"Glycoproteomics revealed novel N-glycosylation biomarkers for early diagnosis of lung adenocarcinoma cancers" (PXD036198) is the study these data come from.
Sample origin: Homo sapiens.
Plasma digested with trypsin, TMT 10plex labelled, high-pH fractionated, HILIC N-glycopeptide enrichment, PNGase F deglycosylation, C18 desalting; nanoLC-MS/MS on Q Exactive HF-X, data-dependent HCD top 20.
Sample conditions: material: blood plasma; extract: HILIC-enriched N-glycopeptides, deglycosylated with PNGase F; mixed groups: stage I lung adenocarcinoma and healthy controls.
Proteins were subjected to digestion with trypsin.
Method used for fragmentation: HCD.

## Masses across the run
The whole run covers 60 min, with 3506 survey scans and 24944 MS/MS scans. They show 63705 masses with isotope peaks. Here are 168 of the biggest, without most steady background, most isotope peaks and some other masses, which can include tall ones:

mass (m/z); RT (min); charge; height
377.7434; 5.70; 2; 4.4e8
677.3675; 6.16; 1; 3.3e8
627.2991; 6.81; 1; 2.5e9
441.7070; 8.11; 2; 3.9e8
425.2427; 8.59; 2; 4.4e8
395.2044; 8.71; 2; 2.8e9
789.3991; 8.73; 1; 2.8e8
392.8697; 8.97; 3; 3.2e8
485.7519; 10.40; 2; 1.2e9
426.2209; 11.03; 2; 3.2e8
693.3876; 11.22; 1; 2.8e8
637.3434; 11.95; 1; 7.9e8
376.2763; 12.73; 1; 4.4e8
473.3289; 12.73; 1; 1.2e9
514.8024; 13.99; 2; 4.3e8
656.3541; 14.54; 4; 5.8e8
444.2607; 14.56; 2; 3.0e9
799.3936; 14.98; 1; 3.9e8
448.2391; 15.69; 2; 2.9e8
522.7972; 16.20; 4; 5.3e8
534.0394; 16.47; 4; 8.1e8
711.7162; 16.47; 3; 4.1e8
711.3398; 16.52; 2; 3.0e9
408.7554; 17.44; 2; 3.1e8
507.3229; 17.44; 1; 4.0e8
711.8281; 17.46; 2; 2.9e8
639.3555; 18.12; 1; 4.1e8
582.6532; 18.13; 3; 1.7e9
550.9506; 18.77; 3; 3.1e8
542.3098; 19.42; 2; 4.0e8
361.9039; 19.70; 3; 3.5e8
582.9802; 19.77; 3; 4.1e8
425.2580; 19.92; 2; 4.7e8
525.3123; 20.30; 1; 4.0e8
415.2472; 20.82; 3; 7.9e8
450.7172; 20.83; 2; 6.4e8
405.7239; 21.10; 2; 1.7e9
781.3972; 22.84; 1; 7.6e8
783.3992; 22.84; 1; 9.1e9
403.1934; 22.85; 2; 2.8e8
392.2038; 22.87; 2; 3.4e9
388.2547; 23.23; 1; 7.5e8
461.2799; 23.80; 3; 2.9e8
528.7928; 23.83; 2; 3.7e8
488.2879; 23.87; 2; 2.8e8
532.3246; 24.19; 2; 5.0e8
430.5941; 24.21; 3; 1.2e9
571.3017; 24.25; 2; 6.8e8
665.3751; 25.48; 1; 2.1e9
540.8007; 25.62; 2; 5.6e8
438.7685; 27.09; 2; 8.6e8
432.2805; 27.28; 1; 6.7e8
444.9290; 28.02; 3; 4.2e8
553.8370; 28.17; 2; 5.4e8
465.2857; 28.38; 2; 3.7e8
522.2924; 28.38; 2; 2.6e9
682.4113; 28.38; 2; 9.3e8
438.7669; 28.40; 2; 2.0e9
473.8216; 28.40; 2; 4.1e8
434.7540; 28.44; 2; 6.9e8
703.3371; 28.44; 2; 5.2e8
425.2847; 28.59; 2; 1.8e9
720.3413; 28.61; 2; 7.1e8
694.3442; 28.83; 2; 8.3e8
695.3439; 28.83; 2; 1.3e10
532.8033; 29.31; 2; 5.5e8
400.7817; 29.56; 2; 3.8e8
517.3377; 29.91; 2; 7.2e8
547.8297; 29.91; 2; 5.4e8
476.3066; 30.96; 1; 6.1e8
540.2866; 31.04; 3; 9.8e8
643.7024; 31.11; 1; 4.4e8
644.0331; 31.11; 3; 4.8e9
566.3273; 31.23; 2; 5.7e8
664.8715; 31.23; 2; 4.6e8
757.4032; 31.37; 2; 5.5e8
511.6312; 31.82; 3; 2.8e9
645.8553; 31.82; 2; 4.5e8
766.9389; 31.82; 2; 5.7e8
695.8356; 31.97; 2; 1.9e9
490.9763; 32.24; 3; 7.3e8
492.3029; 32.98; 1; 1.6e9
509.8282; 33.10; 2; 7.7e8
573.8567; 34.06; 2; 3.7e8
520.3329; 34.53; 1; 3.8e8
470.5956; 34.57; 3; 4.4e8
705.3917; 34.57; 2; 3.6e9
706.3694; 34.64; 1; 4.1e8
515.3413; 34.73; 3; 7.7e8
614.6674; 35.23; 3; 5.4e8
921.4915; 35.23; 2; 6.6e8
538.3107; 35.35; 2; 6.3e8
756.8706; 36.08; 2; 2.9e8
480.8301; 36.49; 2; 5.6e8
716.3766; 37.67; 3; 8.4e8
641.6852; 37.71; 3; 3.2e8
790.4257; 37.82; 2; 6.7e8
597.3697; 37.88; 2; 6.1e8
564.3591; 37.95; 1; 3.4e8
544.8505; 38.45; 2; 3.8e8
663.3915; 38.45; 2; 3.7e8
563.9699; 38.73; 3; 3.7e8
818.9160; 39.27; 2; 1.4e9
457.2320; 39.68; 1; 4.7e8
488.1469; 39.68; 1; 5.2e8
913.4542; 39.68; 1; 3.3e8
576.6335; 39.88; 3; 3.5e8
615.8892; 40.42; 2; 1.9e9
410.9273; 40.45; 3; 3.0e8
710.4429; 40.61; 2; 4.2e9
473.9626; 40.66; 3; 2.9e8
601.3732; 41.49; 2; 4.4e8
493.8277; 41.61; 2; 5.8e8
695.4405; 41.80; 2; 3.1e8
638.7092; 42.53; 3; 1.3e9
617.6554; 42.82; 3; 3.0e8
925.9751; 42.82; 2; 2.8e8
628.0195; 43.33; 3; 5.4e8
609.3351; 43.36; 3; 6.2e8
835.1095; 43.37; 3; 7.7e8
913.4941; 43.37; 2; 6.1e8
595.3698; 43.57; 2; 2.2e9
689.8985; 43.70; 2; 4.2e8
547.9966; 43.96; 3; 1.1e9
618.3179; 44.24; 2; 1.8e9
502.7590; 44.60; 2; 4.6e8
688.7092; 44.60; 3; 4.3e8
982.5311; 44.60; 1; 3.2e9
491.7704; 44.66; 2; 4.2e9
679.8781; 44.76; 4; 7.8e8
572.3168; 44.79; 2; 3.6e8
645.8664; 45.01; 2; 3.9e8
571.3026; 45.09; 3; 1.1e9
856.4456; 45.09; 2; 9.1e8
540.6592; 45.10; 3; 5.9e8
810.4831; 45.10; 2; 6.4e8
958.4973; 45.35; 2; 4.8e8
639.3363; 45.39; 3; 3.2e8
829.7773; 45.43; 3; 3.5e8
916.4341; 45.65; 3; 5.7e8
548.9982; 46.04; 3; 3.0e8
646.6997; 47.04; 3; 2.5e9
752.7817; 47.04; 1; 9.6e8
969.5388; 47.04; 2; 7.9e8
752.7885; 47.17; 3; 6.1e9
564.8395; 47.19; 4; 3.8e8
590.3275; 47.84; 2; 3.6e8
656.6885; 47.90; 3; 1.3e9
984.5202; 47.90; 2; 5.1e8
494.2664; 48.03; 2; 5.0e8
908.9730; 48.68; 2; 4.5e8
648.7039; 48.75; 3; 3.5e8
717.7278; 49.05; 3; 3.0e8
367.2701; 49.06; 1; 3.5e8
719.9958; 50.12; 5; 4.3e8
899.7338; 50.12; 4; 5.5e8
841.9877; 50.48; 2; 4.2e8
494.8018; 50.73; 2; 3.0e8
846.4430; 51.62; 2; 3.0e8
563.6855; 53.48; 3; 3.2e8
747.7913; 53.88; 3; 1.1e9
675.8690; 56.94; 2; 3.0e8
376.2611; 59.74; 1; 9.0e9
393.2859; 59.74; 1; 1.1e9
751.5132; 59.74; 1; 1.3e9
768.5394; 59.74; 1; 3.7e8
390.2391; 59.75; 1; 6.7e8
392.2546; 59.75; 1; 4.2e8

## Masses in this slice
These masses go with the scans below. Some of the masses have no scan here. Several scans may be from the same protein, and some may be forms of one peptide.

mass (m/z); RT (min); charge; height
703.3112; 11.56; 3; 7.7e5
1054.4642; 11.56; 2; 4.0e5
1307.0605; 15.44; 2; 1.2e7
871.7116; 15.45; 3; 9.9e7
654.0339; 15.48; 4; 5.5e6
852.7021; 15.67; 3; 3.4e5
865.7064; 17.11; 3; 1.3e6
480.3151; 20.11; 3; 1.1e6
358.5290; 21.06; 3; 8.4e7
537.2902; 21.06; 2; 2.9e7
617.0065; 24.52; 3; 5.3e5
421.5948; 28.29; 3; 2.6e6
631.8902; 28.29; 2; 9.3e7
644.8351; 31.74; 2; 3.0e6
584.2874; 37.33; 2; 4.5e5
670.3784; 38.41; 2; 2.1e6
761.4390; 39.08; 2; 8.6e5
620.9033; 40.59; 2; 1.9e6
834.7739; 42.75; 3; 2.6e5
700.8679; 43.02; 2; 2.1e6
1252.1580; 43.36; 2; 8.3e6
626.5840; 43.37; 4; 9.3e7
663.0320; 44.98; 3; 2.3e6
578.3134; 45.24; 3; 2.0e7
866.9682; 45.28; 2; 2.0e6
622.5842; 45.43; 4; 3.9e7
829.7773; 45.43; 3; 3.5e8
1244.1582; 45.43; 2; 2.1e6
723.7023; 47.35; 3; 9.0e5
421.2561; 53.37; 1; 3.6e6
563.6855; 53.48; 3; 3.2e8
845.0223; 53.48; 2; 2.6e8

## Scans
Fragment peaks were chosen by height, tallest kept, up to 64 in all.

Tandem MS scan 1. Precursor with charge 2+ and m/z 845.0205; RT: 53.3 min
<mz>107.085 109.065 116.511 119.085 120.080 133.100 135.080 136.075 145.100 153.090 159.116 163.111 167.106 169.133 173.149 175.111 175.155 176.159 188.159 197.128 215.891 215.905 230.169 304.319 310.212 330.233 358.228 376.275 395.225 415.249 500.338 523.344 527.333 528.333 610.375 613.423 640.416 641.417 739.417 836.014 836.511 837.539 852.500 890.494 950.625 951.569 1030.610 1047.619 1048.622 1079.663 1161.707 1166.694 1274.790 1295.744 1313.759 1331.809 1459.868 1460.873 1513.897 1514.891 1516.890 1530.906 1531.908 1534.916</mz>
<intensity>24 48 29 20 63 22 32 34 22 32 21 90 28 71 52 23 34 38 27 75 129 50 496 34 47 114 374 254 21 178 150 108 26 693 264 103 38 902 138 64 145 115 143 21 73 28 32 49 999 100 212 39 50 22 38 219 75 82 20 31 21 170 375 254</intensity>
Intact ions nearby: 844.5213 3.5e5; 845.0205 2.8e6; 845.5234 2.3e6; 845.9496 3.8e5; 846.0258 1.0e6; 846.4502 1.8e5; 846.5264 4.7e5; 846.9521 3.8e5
Proposed peptide: (+229.16)-QGLLPVLESFK(+229.16)
Match probability: 99%
Peak labels:
- 120.080: immonium F
- 169.133: int(PV-CO)
- 197.128: int(PV)
- 230.169: whole tag
- 310.212: int(LPV)
- 330.233: a1
- 358.228: b1
- 376.275: y1
- 415.249: b2
- 500.338: a3
- 523.344: y2
- 528.333: b3
- 610.375: y3
- 613.423: a4
- 641.417: b4
- 739.417: y4
- 836.014: precursor-H2O²⁺
- 836.511: precursor-NH3²⁺
- 837.539: b6
- 852.500: y5
- 950.625: b7
- 951.569: y6
- 1030.610: y7-H2O
- 1048.622: y7
- 1079.663: b8
- 1161.707: y8
- 1166.694: b9
- 1274.790: y9
- 1295.744: b10-H2O
- 1313.759: b10
- 1331.809: y10

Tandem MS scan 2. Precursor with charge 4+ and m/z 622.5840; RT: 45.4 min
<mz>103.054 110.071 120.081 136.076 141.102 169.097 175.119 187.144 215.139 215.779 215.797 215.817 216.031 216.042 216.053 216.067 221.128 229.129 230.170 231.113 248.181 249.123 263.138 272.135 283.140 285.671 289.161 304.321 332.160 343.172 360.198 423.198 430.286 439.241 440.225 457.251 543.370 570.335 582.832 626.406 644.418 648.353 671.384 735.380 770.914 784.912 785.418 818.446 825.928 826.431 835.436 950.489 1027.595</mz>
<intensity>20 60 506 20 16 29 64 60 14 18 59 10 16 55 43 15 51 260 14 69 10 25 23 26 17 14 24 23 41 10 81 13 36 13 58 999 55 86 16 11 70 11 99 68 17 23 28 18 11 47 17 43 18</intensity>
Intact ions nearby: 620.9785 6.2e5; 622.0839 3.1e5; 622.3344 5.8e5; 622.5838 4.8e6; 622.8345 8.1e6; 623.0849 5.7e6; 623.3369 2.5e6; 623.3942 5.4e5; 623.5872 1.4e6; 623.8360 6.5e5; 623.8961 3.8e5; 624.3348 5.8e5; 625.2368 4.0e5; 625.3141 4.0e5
Proposed peptide: (+229.16)-TVLTPATNHMGN(+0.98)VTFTIPANR at M+2
Match probability: 70%
Other candidates: (+229.16)-TVLTPATNHMGNVTFTIPANR at M+3 (prob. 15%)
Deamidation and a 13C precursor both add about 1 Da.
Peak labels (best match):
- 110.071: immonium H
- 120.081: immonium F
- 141.102: int(PA-CO)
- 169.097: int(PA)
- 175.119: y1
- 187.144: int(LT-CO)
- 215.139: int(LT)
- 221.128: int(TF-CO)
- 229.129: y4²⁺
- 230.170: whole tag
- 231.113: int(TF-H2O)
- 249.123: int(TF)
- 272.135: y2-NH3
- 283.140: int(PAN)
- 285.671: y5²⁺
- 289.161: y2
- 343.172: y3-NH3
- 360.198: y3
- 430.286: b2
- 439.241: y4-H2O
- 440.225: y4-NH3
- 457.251: y4
- 543.370: b3
- 570.335: y5
- 582.832: b9²⁺
- 626.406: b4-H2O
- 644.418: b4
- 648.353: b10²⁺
- 671.384: y6
- 818.446: y7
- 825.928: b14-NH3²⁺
- 826.431: b14-NH3²⁺+i
- 1027.595: b8

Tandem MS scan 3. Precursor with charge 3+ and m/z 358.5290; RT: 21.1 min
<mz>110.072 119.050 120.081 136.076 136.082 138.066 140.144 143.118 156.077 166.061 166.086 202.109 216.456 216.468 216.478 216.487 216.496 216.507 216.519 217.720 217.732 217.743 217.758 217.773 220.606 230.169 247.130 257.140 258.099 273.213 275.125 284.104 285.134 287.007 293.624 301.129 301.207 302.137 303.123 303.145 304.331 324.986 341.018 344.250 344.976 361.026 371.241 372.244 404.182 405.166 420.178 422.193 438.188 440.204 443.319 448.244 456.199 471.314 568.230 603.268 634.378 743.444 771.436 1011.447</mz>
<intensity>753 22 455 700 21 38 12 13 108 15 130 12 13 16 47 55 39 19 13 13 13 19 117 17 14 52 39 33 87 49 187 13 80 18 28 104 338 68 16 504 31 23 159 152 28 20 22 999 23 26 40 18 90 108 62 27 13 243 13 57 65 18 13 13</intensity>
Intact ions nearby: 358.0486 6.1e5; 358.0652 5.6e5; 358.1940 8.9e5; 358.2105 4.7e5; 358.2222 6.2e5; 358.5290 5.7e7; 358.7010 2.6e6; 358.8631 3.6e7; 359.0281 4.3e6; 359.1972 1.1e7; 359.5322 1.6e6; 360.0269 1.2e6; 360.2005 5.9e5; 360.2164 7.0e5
Proposed peptide: (+229.16)-AAVYHHF
Match probability: 99%
Peak labels:
- 110.072: immonium H
- 120.081: immonium F
- 136.076: immonium Y
- 166.086: y1
- 220.606: y3²⁺
- 230.169: whole tag
- 247.130: int(HH-CO)
- 273.213: a1
- 275.125: int(HH)
- 285.134: y2-H2O
- 301.129: int(YH)
- 301.207: b1
- 302.137: y4²⁺
- 303.145: y2
- 344.250: a2
- 372.244: b2
- 422.193: y3-H2O
- 438.188: int(YHH)
- 440.204: y3
- 443.319: a3
- 471.314: b3
- 603.268: y4
- 634.378: b4
- 743.444: a5
- 771.436: b5

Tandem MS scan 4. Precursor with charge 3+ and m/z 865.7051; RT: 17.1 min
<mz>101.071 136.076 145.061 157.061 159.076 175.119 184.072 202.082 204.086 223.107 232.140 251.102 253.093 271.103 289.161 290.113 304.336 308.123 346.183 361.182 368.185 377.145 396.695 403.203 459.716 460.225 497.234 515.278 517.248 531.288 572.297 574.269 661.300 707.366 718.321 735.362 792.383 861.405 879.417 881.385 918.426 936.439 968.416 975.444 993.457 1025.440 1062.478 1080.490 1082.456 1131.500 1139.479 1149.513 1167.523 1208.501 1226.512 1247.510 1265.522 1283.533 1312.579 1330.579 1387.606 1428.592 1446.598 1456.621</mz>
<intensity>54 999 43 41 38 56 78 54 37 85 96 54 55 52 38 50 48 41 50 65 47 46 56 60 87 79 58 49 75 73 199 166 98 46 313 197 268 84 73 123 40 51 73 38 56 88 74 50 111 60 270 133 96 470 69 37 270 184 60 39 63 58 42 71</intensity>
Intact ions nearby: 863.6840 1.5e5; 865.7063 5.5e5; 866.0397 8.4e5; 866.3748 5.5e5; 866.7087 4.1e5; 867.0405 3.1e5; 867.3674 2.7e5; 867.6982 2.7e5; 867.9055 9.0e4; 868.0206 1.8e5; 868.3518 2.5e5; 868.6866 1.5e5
Proposed peptide: no peptide assigned

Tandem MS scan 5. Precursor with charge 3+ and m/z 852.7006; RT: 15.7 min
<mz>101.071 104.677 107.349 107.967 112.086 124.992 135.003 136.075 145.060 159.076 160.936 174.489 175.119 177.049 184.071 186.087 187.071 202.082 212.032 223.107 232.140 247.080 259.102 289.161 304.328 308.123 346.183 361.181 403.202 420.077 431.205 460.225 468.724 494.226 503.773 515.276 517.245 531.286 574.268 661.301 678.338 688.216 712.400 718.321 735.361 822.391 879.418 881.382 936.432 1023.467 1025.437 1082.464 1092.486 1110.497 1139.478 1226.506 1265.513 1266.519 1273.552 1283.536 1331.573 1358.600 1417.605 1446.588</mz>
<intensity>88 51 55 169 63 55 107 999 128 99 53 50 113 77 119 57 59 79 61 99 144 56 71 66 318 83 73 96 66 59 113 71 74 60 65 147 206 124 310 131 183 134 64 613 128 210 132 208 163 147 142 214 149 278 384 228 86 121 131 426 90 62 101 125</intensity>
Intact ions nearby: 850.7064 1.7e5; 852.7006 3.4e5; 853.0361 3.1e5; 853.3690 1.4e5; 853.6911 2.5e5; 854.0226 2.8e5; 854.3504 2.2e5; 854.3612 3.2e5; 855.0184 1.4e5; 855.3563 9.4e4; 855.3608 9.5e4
Proposed peptide: (+229.16)-GGGGGYGSGGSSYGSGGGSYGSGGGGGGGR
Match probability: 99%
Peak labels:
- 112.086: immonium R-NH3
- 136.075: immonium Y
- 145.060: int(GS)
- 175.119: y1
- 184.071: int(GSG-H2O)
- 202.082: int(GSG)
- 232.140: y2
- 259.102: int(GSGG)
- 289.161: y3
- 308.123: int(YGS)
- 346.183: y4
- 403.202: y5
- 460.225: y6
- 515.276: b5
- 517.245: y7
- 574.268: y8
- 661.301: y9
- 678.338: b6
- 718.321: y10
- 735.361: b7
- 822.391: b8
- 879.418: b9
- 881.382: y11
- 936.432: b10
- 1023.467: b11
- 1025.437: y13
- 1082.464: y14
- 1092.486: b12-H2O
- 1110.497: b12
- 1139.478: y15
- 1226.506: y16
- 1265.513: y17-H2O
- 1266.519: y17-NH3
- 1273.552: b13
- 1283.536: y17
- 1417.605: b15
- 1446.588: y18

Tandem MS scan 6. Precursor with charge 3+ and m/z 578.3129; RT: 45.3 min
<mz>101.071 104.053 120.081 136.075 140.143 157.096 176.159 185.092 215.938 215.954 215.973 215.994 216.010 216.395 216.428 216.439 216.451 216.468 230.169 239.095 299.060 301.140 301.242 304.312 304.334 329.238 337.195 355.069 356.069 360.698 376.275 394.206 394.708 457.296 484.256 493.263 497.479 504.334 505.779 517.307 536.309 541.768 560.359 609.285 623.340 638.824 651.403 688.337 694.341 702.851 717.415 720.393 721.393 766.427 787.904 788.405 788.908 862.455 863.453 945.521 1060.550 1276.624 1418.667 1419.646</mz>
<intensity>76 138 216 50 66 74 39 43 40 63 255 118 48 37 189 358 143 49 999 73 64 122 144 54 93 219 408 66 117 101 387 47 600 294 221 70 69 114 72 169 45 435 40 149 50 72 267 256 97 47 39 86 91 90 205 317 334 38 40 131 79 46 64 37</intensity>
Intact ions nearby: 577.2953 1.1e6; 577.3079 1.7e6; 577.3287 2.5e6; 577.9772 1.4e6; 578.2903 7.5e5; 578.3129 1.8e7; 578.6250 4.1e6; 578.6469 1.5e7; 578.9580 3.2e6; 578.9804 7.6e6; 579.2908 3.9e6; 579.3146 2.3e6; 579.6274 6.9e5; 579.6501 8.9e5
Proposed peptide: (+229.16)-VQPYLDDFQK(+229.16) + a sodium ion in place of a proton (+21.982 Da) (site open)
Match probability: 90%
Peak labels:
- 101.071: immonium Q
- 120.081: immonium F
- 136.075: immonium Y
- 230.169: whole tag
- 301.242: a1
- 329.238: b1
- 376.275: y1
- 394.708: y4²⁺
- 457.296: b2
- 504.334: y2
- 638.824: y8²⁺
- 651.403: y3
- 694.341: y9-NH3²⁺
- 702.851: y9²⁺
- 717.415: b4
- 788.405: y4
- 945.521: b6
- 1276.624: y8

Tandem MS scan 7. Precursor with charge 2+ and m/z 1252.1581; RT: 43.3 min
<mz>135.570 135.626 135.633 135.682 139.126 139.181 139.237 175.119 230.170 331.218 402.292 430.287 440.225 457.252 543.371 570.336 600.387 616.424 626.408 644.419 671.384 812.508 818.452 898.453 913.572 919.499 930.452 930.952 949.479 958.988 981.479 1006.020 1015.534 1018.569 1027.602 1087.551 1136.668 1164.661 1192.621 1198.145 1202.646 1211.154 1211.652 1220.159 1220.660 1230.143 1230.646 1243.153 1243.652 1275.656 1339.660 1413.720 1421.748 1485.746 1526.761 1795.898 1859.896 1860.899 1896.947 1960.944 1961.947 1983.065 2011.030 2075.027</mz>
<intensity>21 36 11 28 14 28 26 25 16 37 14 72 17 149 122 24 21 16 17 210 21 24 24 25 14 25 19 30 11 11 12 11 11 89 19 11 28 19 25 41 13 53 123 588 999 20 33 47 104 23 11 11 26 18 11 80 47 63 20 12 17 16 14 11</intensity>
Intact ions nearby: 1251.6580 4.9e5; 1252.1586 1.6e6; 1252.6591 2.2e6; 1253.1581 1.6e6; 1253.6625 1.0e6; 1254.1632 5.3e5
Proposed peptide: (+229.16)-TVLTPATNHM(+15.99)GN(+0.98)VTFTIPANR at M+2
Match probability: 80%
Other candidates: (+229.16)-TVLTPATNHM(+15.99)GNVTFTIPANR at M+3 (prob. 10%)
Deamidation and a 13C precursor both add about 1 Da.
Peak labels (best match):
- 175.119: y1
- 230.170: whole tag
- 331.218: b1
- 402.292: a2
- 430.287: b2
- 440.225: y4-NH3
- 457.252: y4
- 543.371: b3
- 570.336: y5
- 616.424: a4
- 626.408: b4-H2O
- 644.419: b4
- 671.384: y6
- 812.508: b6
- 818.452: y7
- 919.499: y8
- 1018.569: y9
- 1027.602: b8
- 1136.668: a9
- 1164.661: b9

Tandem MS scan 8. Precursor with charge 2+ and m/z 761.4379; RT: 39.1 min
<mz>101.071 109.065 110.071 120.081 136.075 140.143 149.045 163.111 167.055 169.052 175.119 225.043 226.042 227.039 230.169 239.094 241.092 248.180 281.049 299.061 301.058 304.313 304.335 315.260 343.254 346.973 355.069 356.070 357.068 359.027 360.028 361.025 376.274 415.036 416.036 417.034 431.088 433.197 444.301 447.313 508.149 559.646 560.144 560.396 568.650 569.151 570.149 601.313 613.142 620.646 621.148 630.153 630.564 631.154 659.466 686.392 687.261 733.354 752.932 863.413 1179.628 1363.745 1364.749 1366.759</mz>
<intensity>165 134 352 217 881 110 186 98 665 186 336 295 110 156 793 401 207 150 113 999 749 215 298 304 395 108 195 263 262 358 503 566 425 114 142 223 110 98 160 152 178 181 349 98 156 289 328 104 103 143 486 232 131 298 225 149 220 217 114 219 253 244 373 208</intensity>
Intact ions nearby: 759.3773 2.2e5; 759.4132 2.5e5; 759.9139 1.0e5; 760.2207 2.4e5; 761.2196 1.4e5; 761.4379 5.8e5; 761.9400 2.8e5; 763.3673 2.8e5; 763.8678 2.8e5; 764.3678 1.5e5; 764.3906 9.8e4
Proposed peptide: (+229.16)-ITC(+57.02)SGDVLAK(+229.16)
Match probability: 90%
Peak labels:
- 230.169: whole tag
- 315.260: a1
- 343.254: b1
- 376.274: y1
- 444.301: b2
- 447.313: y2
- 560.396: y3
- 659.466: y4
- 752.932: precursor-NH3²⁺
- 863.413: b6
- 1179.628: y9

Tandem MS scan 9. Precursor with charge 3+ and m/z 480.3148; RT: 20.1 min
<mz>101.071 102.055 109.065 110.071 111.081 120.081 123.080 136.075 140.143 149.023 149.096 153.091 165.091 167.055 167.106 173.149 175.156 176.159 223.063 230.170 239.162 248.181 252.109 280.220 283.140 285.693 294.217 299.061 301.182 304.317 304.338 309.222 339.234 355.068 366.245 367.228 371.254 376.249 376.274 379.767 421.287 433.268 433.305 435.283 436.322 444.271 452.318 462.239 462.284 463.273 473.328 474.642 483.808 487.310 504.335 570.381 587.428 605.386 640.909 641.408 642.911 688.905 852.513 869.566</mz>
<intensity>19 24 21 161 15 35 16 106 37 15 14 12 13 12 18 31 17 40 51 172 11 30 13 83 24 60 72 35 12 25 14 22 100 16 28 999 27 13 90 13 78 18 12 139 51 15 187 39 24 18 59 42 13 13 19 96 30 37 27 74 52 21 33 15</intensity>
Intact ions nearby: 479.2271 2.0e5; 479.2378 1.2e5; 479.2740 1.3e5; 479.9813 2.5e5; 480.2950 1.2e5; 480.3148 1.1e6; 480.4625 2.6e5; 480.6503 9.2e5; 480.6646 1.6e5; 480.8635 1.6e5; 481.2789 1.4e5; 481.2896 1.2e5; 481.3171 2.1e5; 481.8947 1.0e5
Proposed peptide: (+229.16)-K(+229.16)PGQPPK(+229.16)
Match probability: 95%
Peak labels:
- 101.071: immonium Q
- 230.170: whole tag
- 285.693: y3²⁺
- 294.217: b1²⁺
- 371.254: b3²⁺
- 376.274: y1
- 435.283: b4²⁺
- 473.328: y2
- 474.642: precursor-NH3³⁺
- 483.808: b5²⁺
- 570.381: y3
- 587.428: b1
- 852.513: y6
- 869.566: b4

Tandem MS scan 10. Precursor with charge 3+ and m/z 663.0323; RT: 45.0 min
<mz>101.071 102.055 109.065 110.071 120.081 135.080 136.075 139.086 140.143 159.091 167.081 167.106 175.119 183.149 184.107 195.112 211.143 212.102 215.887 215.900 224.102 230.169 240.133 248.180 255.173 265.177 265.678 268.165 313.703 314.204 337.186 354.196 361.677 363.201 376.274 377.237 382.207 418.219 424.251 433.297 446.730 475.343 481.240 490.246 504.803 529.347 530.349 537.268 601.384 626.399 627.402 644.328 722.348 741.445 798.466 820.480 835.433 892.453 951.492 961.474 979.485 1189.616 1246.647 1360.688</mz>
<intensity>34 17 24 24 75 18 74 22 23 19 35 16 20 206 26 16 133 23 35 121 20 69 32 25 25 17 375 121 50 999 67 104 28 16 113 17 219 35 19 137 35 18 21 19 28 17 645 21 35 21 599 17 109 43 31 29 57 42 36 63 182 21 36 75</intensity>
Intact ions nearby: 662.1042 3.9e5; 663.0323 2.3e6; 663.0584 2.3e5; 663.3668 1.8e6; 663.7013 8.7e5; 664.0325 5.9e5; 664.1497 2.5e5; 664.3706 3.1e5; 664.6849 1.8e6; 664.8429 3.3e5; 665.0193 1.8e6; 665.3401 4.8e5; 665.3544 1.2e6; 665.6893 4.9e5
Proposed peptide: (+229.16)-FC(+57.02)GQLGSPLGNPPGK(+229.16)
Match probability: 99%
Peak labels:
- 101.071: immonium Q
- 120.081: immonium F
- 183.149: int(PL-CO)
- 184.107: int(NP-CO)
- 195.112: int(PP)
- 211.143: int(PL)
- 212.102: int(NP)
- 230.169: whole tag
- 265.678: y3²⁺
- 268.165: int(PLG)
- 314.204: y4²⁺
- 376.274: y1
- 377.237: b1
- 382.207: int(PLGN)
- 433.297: y2
- 504.803: y8²⁺
- 530.349: y3
- 537.268: b2
- 627.402: y4
- 722.348: b4
- 741.445: y5
- 798.466: y6
- 835.433: b5
- 892.453: b6
- 951.492: a7
- 961.474: b7-H2O
- 979.485: b7
- 1189.616: b9
- 1246.647: b10
- 1360.688: b11

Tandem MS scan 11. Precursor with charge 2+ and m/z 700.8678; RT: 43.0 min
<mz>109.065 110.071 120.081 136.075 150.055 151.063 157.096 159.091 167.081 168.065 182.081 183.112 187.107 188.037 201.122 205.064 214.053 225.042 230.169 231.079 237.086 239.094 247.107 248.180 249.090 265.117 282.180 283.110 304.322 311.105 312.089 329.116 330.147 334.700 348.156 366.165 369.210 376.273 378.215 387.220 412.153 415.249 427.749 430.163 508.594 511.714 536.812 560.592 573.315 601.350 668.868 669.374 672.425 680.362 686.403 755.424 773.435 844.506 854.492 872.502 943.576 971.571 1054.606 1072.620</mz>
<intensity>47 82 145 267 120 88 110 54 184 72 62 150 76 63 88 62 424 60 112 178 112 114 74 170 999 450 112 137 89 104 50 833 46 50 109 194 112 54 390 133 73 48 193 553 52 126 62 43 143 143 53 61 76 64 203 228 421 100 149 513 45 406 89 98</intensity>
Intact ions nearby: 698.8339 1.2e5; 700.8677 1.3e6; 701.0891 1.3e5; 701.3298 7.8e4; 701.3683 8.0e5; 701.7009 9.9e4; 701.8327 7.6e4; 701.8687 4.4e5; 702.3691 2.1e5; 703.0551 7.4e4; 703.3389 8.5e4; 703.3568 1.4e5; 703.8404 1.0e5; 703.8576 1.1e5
Proposed peptide: (+229.16)-GQGTLSVVTM(+15.99)Y
Match probability: 99%
Peak labels:
- 136.075: immonium Y
- 182.081: y1
- 230.169: whole tag
- 265.117: y2-CH4SO
- 311.105: y2-H2O
- 329.116: y2
- 330.147: int(VTM(+15.99)-H2O)
- 348.156: int(VTM(+15.99))
- 366.165: y3-CH4SO
- 387.220: int(SVVT)
- 412.153: y3-H2O
- 415.249: b2
- 430.163: y3
- 573.315: b4
- 668.868: precursor-CH4SO²⁺
- 669.374: b5-NH3
- 686.403: b5
- 755.424: b6-H2O
- 773.435: b6
- 844.506: a7
- 854.492: b7-H2O
- 872.502: b7
- 943.576: a8
- 971.571: b8
- 1054.606: b9-H2O
- 1072.620: b9

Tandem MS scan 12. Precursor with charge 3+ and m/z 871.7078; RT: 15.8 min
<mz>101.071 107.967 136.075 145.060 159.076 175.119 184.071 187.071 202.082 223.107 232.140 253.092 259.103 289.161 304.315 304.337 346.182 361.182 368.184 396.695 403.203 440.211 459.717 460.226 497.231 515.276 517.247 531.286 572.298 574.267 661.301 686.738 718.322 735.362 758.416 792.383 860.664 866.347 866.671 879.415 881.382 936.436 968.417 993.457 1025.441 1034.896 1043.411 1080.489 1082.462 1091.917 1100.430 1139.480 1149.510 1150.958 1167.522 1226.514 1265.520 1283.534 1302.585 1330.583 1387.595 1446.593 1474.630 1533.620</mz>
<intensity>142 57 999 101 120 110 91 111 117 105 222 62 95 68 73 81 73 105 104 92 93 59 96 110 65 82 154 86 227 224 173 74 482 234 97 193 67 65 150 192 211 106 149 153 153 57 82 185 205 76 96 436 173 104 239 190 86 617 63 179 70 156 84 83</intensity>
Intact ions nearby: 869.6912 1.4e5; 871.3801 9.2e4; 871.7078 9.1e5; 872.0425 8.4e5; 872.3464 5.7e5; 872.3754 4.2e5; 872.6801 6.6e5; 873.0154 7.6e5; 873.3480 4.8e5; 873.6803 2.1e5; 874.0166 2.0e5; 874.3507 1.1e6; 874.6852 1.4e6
Against scan 5, this peptide measures about 57.02 Da heavier. The peaks in common include scan 5's y10, y11, y13, y14, y15, y16, y17 and y18. Shifted by that mass: that scan's b6 to 735.362 (b7 here), b7 to 792.383 (b8 here), b8 to 879.415 (b9 here), b9 to 936.436 (b10 here), b10 to 993.457 (b11 here).
Proposed peptide: (+229.16)-GGGGGGYGSGGSSYGSGGGSYGSGGGGGGGR
Match probability: 99%
Peak labels:
- 136.075: immonium Y
- 145.060: int(GS)
- 175.119: y1
- 184.071: int(GSG-H2O)
- 202.082: int(GSG)
- 232.140: y2
- 259.103: int(GSGG)
- 289.161: y3
- 346.182: y4
- 403.203: y5
- 460.226: y6
- 515.276: b5
- 517.247: y7
- 572.298: b6
- 574.267: y8
- 661.301: y9
- 718.322: y10
- 735.362: b7
- 792.383: b8
- 879.415: b9
- 881.382: y11
- 936.436: b10
- 968.417: y12
- 993.457: b11
- 1025.441: y13
- 1080.489: b12
- 1082.462: y14
- 1139.480: y15
- 1149.510: b13-H2O
- 1167.522: b13
- 1226.514: y16
- 1265.520: y17-H2O
- 1283.534: y17
- 1302.585: a14
- 1330.583: b14
- 1387.595: b15
- 1446.593: y18
- 1474.630: b16
- 1533.620: y19

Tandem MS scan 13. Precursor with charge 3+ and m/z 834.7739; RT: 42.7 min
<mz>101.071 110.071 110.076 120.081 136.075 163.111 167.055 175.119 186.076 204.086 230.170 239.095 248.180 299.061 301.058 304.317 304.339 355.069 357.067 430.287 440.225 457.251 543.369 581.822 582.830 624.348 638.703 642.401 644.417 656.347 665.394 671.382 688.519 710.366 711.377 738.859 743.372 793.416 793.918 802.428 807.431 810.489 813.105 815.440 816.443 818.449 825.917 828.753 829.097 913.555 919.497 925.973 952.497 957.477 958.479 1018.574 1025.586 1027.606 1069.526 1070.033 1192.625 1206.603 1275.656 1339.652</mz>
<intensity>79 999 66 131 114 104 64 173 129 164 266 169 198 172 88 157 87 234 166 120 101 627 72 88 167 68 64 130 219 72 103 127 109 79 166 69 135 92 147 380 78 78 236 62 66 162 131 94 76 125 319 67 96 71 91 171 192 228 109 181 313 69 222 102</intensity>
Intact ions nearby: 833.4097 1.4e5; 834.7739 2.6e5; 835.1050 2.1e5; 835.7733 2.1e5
Proposed peptide: (+229.16)-TVLTPATNHM(+15.99)GN(+0.98)VTFTIPANR at M+1
Match probability: 75%
Other candidates: (+229.16)-TVLTPATNHM(+15.99)GNVTFTIPANR at M+2 (prob. 15%)
Deamidation and a 13C precursor both add about 1 Da.
Peak labels (best match):
- 110.071: immonium H
- 120.081: immonium F
- 175.119: y1
- 230.170: whole tag
- 430.287: b2
- 440.225: y4-NH3
- 457.251: y4
- 543.369: b3
- 582.830: b9²⁺
- 644.417: b4
- 656.347: b10²⁺
- 671.382: y6
- 813.105: precursor-CH4SO³⁺
- 818.449: y7
- 828.753: precursor-NH3³⁺
- 913.555: b7
- 919.497: y8
- 957.477: b16-H2O²⁺
- 1018.574: y9
- 1027.606: b8

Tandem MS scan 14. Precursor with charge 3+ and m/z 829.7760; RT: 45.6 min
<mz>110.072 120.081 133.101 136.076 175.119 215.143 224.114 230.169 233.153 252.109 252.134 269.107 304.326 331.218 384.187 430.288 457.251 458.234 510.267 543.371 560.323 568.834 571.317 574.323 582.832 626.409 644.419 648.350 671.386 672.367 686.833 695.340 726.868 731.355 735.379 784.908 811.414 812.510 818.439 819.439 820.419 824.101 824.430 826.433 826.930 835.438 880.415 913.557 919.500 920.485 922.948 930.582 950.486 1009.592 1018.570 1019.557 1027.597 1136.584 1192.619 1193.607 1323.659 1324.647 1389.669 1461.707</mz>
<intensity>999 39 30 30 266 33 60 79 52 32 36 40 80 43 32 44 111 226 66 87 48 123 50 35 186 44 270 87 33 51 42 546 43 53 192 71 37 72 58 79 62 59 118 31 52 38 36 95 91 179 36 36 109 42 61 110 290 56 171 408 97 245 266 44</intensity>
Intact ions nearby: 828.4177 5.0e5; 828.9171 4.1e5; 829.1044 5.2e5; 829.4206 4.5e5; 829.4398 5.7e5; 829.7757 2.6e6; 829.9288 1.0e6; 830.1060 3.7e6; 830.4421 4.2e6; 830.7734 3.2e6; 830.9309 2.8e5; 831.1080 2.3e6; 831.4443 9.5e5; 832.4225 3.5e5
Proposed peptide: (+229.16)-TVLTPATNHMGNVTFTIPAN(+0.98)R at M+2
Match probability: 90%
Peak labels:
- 110.072: immonium H
- 120.081: immonium F
- 175.119: y1
- 224.114: int(NH-CO)
- 230.169: whole tag
- 252.109: int(NH)
- 269.107: int(HM)
- 331.218: b1
- 384.187: int(PATN)
- 430.288: b2
- 458.234: y4
- 543.371: b3
- 571.317: y5
- 574.323: b9-NH3²⁺
- 582.832: b9²⁺
- 626.409: b4-H2O
- 644.419: b4
- 648.350: b10²⁺
- 672.367: y6
- 812.510: b6
- 819.439: y7
- 913.557: b7
- 920.485: y8
- 1009.592: b8-H2O
- 1019.557: y9
- 1027.597: b8

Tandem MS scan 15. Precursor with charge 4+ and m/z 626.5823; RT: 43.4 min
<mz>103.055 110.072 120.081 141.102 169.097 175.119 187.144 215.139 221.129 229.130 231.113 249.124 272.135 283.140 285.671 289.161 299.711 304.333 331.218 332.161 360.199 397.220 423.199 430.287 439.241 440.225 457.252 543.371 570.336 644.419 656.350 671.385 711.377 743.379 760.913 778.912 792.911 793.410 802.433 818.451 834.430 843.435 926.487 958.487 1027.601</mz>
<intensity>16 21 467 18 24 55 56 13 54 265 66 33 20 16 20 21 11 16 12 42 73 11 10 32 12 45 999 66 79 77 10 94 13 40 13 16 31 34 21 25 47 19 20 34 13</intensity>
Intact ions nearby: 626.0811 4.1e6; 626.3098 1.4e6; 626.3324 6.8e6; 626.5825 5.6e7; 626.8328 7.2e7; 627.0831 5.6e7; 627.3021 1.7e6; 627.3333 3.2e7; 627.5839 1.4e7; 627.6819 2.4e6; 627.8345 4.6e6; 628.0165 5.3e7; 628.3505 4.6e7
Proposed peptide: (+229.16)-TVLTPATNHM(+15.99)GN(+0.98)VTFTIPANR at M+2
Match probability: 75%
Other candidates: (+229.16)-TVLTPATNHM(+15.99)GNVTFTIPANR at M+3 (prob. 10%)
Deamidation and a 13C precursor both add about 1 Da.
Peak labels (best match):
- 110.072: immonium H
- 120.081: immonium F
- 141.102: int(PA-CO)
- 169.097: int(PA)
- 175.119: y1
- 187.144: int(LT-CO)
- 215.139: int(LT)
- 221.129: int(TF-CO)
- 229.130: y4²⁺
- 231.113: int(TF-H2O)
- 249.124: int(TF)
- 272.135: y2-NH3
- 283.140: int(PAN)
- 285.671: y5²⁺
- 289.161: y2
- 331.218: b1
- 360.199: y3
- 430.287: b2
- 439.241: y4-H2O
- 440.225: y4-NH3
- 457.252: y4
- 543.371: b3
- 570.336: y5
- 644.419: b4
- 656.350: b10²⁺
- 671.385: y6
- 818.451: y7
- 1027.601: b8

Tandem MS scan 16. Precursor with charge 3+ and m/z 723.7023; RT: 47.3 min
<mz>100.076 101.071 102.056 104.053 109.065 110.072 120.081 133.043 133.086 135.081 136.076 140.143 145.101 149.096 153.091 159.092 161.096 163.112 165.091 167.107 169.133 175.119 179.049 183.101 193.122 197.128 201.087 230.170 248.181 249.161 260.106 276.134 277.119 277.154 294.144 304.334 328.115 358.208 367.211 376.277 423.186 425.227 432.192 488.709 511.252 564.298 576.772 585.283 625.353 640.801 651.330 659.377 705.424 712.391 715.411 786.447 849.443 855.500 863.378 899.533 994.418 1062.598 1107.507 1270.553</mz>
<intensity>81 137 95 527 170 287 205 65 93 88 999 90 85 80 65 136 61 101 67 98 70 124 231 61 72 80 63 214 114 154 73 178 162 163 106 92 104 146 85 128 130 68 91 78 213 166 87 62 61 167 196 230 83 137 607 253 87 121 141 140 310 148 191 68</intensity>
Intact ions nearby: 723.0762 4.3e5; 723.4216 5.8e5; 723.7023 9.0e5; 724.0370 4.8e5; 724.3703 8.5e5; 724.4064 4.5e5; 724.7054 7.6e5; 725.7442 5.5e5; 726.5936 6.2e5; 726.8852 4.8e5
Proposed peptide: (+229.16)-GC(+57.02)GEQ(+0.98)TMIYLAPTLAASR
Match probability: 85%
Peak labels:
- 102.056: immonium E
- 104.053: immonium M
- 133.043: immonium C(cam)
- 136.076: immonium Y
- 175.119: y1
- 230.170: whole tag
- 358.208: y7²⁺
- 715.411: y7
- 786.447: y8
- 863.378: b6
- 899.533: y9
- 994.418: b7
- 1062.598: y10
- 1107.507: b8

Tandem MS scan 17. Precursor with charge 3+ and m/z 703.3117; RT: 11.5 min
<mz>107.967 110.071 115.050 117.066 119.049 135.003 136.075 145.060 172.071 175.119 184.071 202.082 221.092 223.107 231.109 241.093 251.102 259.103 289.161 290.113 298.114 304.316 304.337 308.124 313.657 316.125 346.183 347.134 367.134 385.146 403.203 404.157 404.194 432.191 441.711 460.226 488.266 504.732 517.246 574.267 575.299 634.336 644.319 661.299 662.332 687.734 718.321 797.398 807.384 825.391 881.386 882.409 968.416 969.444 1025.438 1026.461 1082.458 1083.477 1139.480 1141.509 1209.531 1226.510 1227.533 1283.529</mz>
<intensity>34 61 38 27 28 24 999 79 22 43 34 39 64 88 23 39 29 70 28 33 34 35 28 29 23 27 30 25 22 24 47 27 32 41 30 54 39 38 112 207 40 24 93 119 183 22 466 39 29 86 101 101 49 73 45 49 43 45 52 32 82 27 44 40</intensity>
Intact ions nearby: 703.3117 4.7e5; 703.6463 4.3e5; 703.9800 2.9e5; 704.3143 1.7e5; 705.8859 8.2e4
Against scan 5, this peptide measures about 448.17 Da lighter. Recurring here: that scan's y9, y10, y11, y13, y14, y15, y16 and y17. Moved by the same mass: that scan's b10 to 488.266 (b4 here), b11 to 575.299 (b5 here), b12 to 662.332 (b6 here), b13 to 825.391 (b7 here), b15 to 969.444 (b9 here).
Proposed peptide: (+229.16)-GSGGSSYGSGGGSYGSGGGGGGGR
Match probability: 99%
Peak labels:
- 115.050: int(GG)
- 117.066: int(SG-CO)
- 136.075: immonium Y
- 145.060: int(SG)
- 172.071: int(GGG)
- 175.119: y1
- 184.071: int(SGG-H2O)
- 202.082: int(SGG)
- 221.092: int(YG)
- 223.107: int(SY-CO)
- 251.102: int(SY)
- 259.103: int(GSGG)
- 289.161: y3
- 290.113: int(SYG-H2O)
- 308.124: int(SYG)
- 346.183: y4
- 403.203: y5
- 432.191: y11-H2O²⁺
- 460.226: y6
- 488.266: b4
- 517.246: y7
- 574.267: y8
- 575.299: b5
- 634.336: a6
- 644.319: b6-H2O
- 661.299: y9
- 662.332: b6
- 718.321: y10
- 797.398: a7
- 807.384: b7-H2O
- 825.391: b7
- 881.386: y11
- 882.409: b8
- 968.416: y12
- 969.444: b9
- 1025.438: y13
- 1026.461: b10
- 1082.458: y14
- 1139.480: y15
- 1209.531: b13-H2O
- 1226.510: y16
- 1227.533: b13
- 1283.529: y17

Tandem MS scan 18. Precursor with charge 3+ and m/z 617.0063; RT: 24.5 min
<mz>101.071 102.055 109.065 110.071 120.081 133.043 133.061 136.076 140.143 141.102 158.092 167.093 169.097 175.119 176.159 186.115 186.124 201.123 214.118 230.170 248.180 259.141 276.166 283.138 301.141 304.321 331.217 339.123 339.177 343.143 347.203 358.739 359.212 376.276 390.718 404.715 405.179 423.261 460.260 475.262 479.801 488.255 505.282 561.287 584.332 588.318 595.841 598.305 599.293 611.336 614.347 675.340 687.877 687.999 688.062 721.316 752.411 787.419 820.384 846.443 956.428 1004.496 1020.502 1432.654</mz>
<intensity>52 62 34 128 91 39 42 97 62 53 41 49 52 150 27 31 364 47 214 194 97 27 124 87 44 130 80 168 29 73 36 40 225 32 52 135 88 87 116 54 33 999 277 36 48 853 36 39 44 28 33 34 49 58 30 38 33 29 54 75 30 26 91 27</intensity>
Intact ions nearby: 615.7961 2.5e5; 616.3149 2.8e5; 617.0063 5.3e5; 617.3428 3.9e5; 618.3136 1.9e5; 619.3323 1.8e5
Proposed peptide: (+229.16)-K(+229.16)Q(+0.98)ELSEAEQATR
Match probability: 90%
Peak labels:
- 101.071: immonium Q
- 102.055: immonium E
- 158.092: y1-NH3
- 175.119: y1
- 230.170: whole tag
- 259.141: y2-NH3
- 276.166: y2
- 347.203: y3
- 358.739: b2²⁺
- 423.261: b3²⁺
- 475.262: y4
- 479.801: b4²⁺
- 611.336: precursor-NH3³⁺
- 614.347: b7-H2O²⁺
- 675.340: y6
- 687.877: b8²⁺
- 787.419: b10²⁺
- 1004.496: y9

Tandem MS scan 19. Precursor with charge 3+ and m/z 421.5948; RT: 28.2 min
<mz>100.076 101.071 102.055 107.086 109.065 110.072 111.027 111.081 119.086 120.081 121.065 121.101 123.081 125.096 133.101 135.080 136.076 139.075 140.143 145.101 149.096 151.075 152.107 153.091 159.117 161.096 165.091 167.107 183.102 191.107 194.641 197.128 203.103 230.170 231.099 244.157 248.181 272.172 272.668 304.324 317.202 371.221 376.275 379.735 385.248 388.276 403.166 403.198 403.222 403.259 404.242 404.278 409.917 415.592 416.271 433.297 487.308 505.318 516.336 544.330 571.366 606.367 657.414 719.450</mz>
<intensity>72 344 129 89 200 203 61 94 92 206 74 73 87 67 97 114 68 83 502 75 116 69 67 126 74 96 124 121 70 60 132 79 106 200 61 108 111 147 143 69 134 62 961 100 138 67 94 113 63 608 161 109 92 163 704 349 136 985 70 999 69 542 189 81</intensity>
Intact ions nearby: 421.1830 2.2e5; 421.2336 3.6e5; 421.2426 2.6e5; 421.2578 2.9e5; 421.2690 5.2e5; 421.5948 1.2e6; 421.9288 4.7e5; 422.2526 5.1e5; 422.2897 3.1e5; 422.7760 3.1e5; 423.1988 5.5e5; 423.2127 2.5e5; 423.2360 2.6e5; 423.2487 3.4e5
Proposed peptide: (+229.16)-SVQLTEK(+229.16)
Match probability: 99%
Peak labels:
- 101.071: immonium Q
- 102.055: immonium E
- 203.103: int(TE-CO)
- 230.170: whole tag
- 231.099: int(TE)
- 244.157: y2-H2O²⁺
- 317.202: b1
- 376.275: y1
- 388.276: a2
- 415.592: precursor-H2O³⁺
- 416.271: b2
- 487.308: y2-H2O
- 505.318: y2
- 516.336: a3
- 544.330: b3
- 606.367: y3
- 657.414: b4
- 719.450: y4

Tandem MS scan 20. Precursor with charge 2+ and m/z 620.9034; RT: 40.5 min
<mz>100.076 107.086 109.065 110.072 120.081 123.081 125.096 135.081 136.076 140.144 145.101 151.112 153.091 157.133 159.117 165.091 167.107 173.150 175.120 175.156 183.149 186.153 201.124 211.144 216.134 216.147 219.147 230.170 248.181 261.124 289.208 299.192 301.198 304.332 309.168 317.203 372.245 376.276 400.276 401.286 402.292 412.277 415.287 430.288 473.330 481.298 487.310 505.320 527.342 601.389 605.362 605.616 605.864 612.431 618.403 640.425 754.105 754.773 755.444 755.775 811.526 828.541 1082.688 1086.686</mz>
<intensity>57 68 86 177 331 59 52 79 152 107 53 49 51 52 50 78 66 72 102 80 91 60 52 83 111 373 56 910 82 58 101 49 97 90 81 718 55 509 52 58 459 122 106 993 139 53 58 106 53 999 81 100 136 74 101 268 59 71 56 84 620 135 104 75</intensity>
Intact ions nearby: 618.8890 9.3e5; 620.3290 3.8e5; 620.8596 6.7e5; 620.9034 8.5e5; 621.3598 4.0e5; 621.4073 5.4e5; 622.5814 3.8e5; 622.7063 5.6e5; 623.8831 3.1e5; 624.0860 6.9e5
Proposed peptide: (+229.16)-SIPIPQK(+229.16)
Match probability: 90%
Peak labels:
- 183.149: int(IP-CO)
- 211.144: int(IP)
- 230.170: whole tag
- 289.208: a1
- 317.203: b1
- 376.276: y1
- 402.292: a2
- 412.277: b2-H2O
- 430.288: b2
- 487.310: y2-NH3
- 527.342: b3
- 601.389: y3
- 612.431: a4
- 640.425: b4
- 811.526: y5

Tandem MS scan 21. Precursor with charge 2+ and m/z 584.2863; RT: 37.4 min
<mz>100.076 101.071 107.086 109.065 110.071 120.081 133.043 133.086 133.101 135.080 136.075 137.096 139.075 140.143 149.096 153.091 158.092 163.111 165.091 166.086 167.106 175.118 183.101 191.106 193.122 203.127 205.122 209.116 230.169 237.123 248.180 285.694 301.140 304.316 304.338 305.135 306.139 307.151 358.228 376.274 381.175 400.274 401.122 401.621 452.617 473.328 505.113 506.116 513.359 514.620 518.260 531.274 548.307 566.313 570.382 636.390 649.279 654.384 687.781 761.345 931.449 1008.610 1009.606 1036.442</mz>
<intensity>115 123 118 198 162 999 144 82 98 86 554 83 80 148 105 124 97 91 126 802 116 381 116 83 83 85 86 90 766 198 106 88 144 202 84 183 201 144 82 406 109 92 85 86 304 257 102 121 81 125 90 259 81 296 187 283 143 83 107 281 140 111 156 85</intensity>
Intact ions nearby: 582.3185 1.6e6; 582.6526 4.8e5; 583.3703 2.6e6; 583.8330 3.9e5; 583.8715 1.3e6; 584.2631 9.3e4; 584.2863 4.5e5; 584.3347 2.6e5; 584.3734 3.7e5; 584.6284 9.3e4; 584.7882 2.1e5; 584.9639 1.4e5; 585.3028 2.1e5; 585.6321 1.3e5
Proposed peptide: (+229.16)-QC(+57.02)QDLGAF
Match probability: 95%
Peak labels:
- 101.071: immonium Q
- 120.081: immonium F
- 133.043: immonium C(cam)
- 166.086: y1
- 230.169: whole tag
- 237.123: y2
- 358.228: b1
- 518.260: b2
- 761.345: b4
- 931.449: b6

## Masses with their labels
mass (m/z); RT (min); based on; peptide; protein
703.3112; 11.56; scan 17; (+229.16)-GSGGSSYGSGGGSYGSGGGGGGGR; KRT1 (or a close relative), a contaminant
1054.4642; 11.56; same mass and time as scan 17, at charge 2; (+229.16)-GSGGSSYGSGGGSYGSGGGGGGGR; KRT1 (or a close relative), a contaminant
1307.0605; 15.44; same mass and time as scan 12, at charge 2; (+229.16)-GGGGGGYGSGGSSYGSGGGSYGSGGGGGGGR; KRT1 (or a close relative), a contaminant
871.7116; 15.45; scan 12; (+229.16)-GGGGGGYGSGGSSYGSGGGSYGSGGGGGGGR; KRT1 (or a close relative), a contaminant
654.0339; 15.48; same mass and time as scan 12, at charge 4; (+229.16)-GGGGGGYGSGGSSYGSGGGSYGSGGGGGGGR; KRT1 (or a close relative), a contaminant
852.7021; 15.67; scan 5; (+229.16)-GGGGGYGSGGSSYGSGGGSYGSGGGGGGGR; KRT1 (or a close relative), a contaminant
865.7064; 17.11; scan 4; unlabelled; -
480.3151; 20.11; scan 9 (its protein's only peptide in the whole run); (+229.16)-K(+229.16)PGQPPK(+229.16); IGKV4-1 (rests on one peptide)
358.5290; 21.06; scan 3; (+229.16)-AAVYHHF; C3
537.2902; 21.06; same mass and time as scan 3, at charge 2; (+229.16)-AAVYHHF; C3
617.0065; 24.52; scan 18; (+229.16)-K(+229.16)Q(+0.98)ELSEAEQATR; C3
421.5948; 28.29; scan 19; (+229.16)-SVQLTEK(+229.16); C3
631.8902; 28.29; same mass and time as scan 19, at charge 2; (+229.16)-SVQLTEK(+229.16); C3
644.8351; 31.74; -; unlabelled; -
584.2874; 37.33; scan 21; (+229.16)-QC(+57.02)QDLGAF; C3
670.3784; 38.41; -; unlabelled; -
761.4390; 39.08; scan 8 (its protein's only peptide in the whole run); (+229.16)-ITC(+57.02)SGDVLAK(+229.16); IGLV3-27 (rests on one peptide)
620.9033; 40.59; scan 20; (+229.16)-SIPIPQK(+229.16); C1R (or a close relative)
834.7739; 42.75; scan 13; (+229.16)-TVLTPATNHM(+15.99)GN(+0.98)VTFTIPANR at M+1 (uncertain); C3
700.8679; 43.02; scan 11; (+229.16)-GQGTLSVVTM(+15.99)Y; C3
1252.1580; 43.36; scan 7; (+229.16)-TVLTPATNHM(+15.99)GN(+0.98)VTFTIPANR at M+2 (uncertain); C3
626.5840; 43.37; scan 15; (+229.16)-TVLTPATNHM(+15.99)GN(+0.98)VTFTIPANR at M+2 (uncertain); C3
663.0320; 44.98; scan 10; (+229.16)-FC(+57.02)GQLGSPLGNPPGK(+229.16); C1R
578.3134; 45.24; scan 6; (+229.16)-VQPYLDDFQK(+229.16) + a sodium ion in place of a proton (+21.982 Da) (site open); APOA1
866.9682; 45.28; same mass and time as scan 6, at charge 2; (+229.16)-VQPYLDDFQK(+229.16) + a sodium ion in place of a proton (+21.982 Da) (site open); APOA1
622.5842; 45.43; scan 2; (+229.16)-TVLTPATNHMGN(+0.98)VTFTIPANR at M+2 (uncertain); C3
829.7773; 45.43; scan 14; (+229.16)-TVLTPATNHMGNVTFTIPAN(+0.98)R at M+2; C3
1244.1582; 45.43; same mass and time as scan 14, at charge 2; (+229.16)-TVLTPATNHMGNVTFTIPAN(+0.98)R at M+2; C3
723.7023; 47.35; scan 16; (+229.16)-GC(+57.02)GEQ(+0.98)TMIYLAPTLAASR; C4A (or a close relative)
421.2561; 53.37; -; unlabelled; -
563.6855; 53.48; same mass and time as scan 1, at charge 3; (+229.16)-QGLLPVLESFK(+229.16); APOA1
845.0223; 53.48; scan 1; (+229.16)-QGLLPVLESFK(+229.16); APOA1

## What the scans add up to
- Scans 1 and 6: 2 peptides of Apolipoprotein A-I (APOA1, P02647). These scans cover residues 121-130 and 240-250 of its 267 residues.
- Scans 2, 3, 7, 11, 13, 14, 15, 18, 19 and 21: 6 peptides of Complement C3 (C3, P01024). These scans cover residues 74-94, 428-439, 672-678, 914-920, 1338-1348 and 1645-1652 of its 1663 residues.
- Scans 5, 12 and 17: 3 peptides of Keratin, type II cytoskeletal 1 (KRT1, P04264), a common contaminant. These scans cover residues 519-549 of its 644 residues.
- Scans 10 and 20: 2 peptides of Complement C1r subcomponent (C1R, P00736). These scans cover residues 18-24 and 88-102 of its 705 residues. 1 of the peptides could also come from a close relative.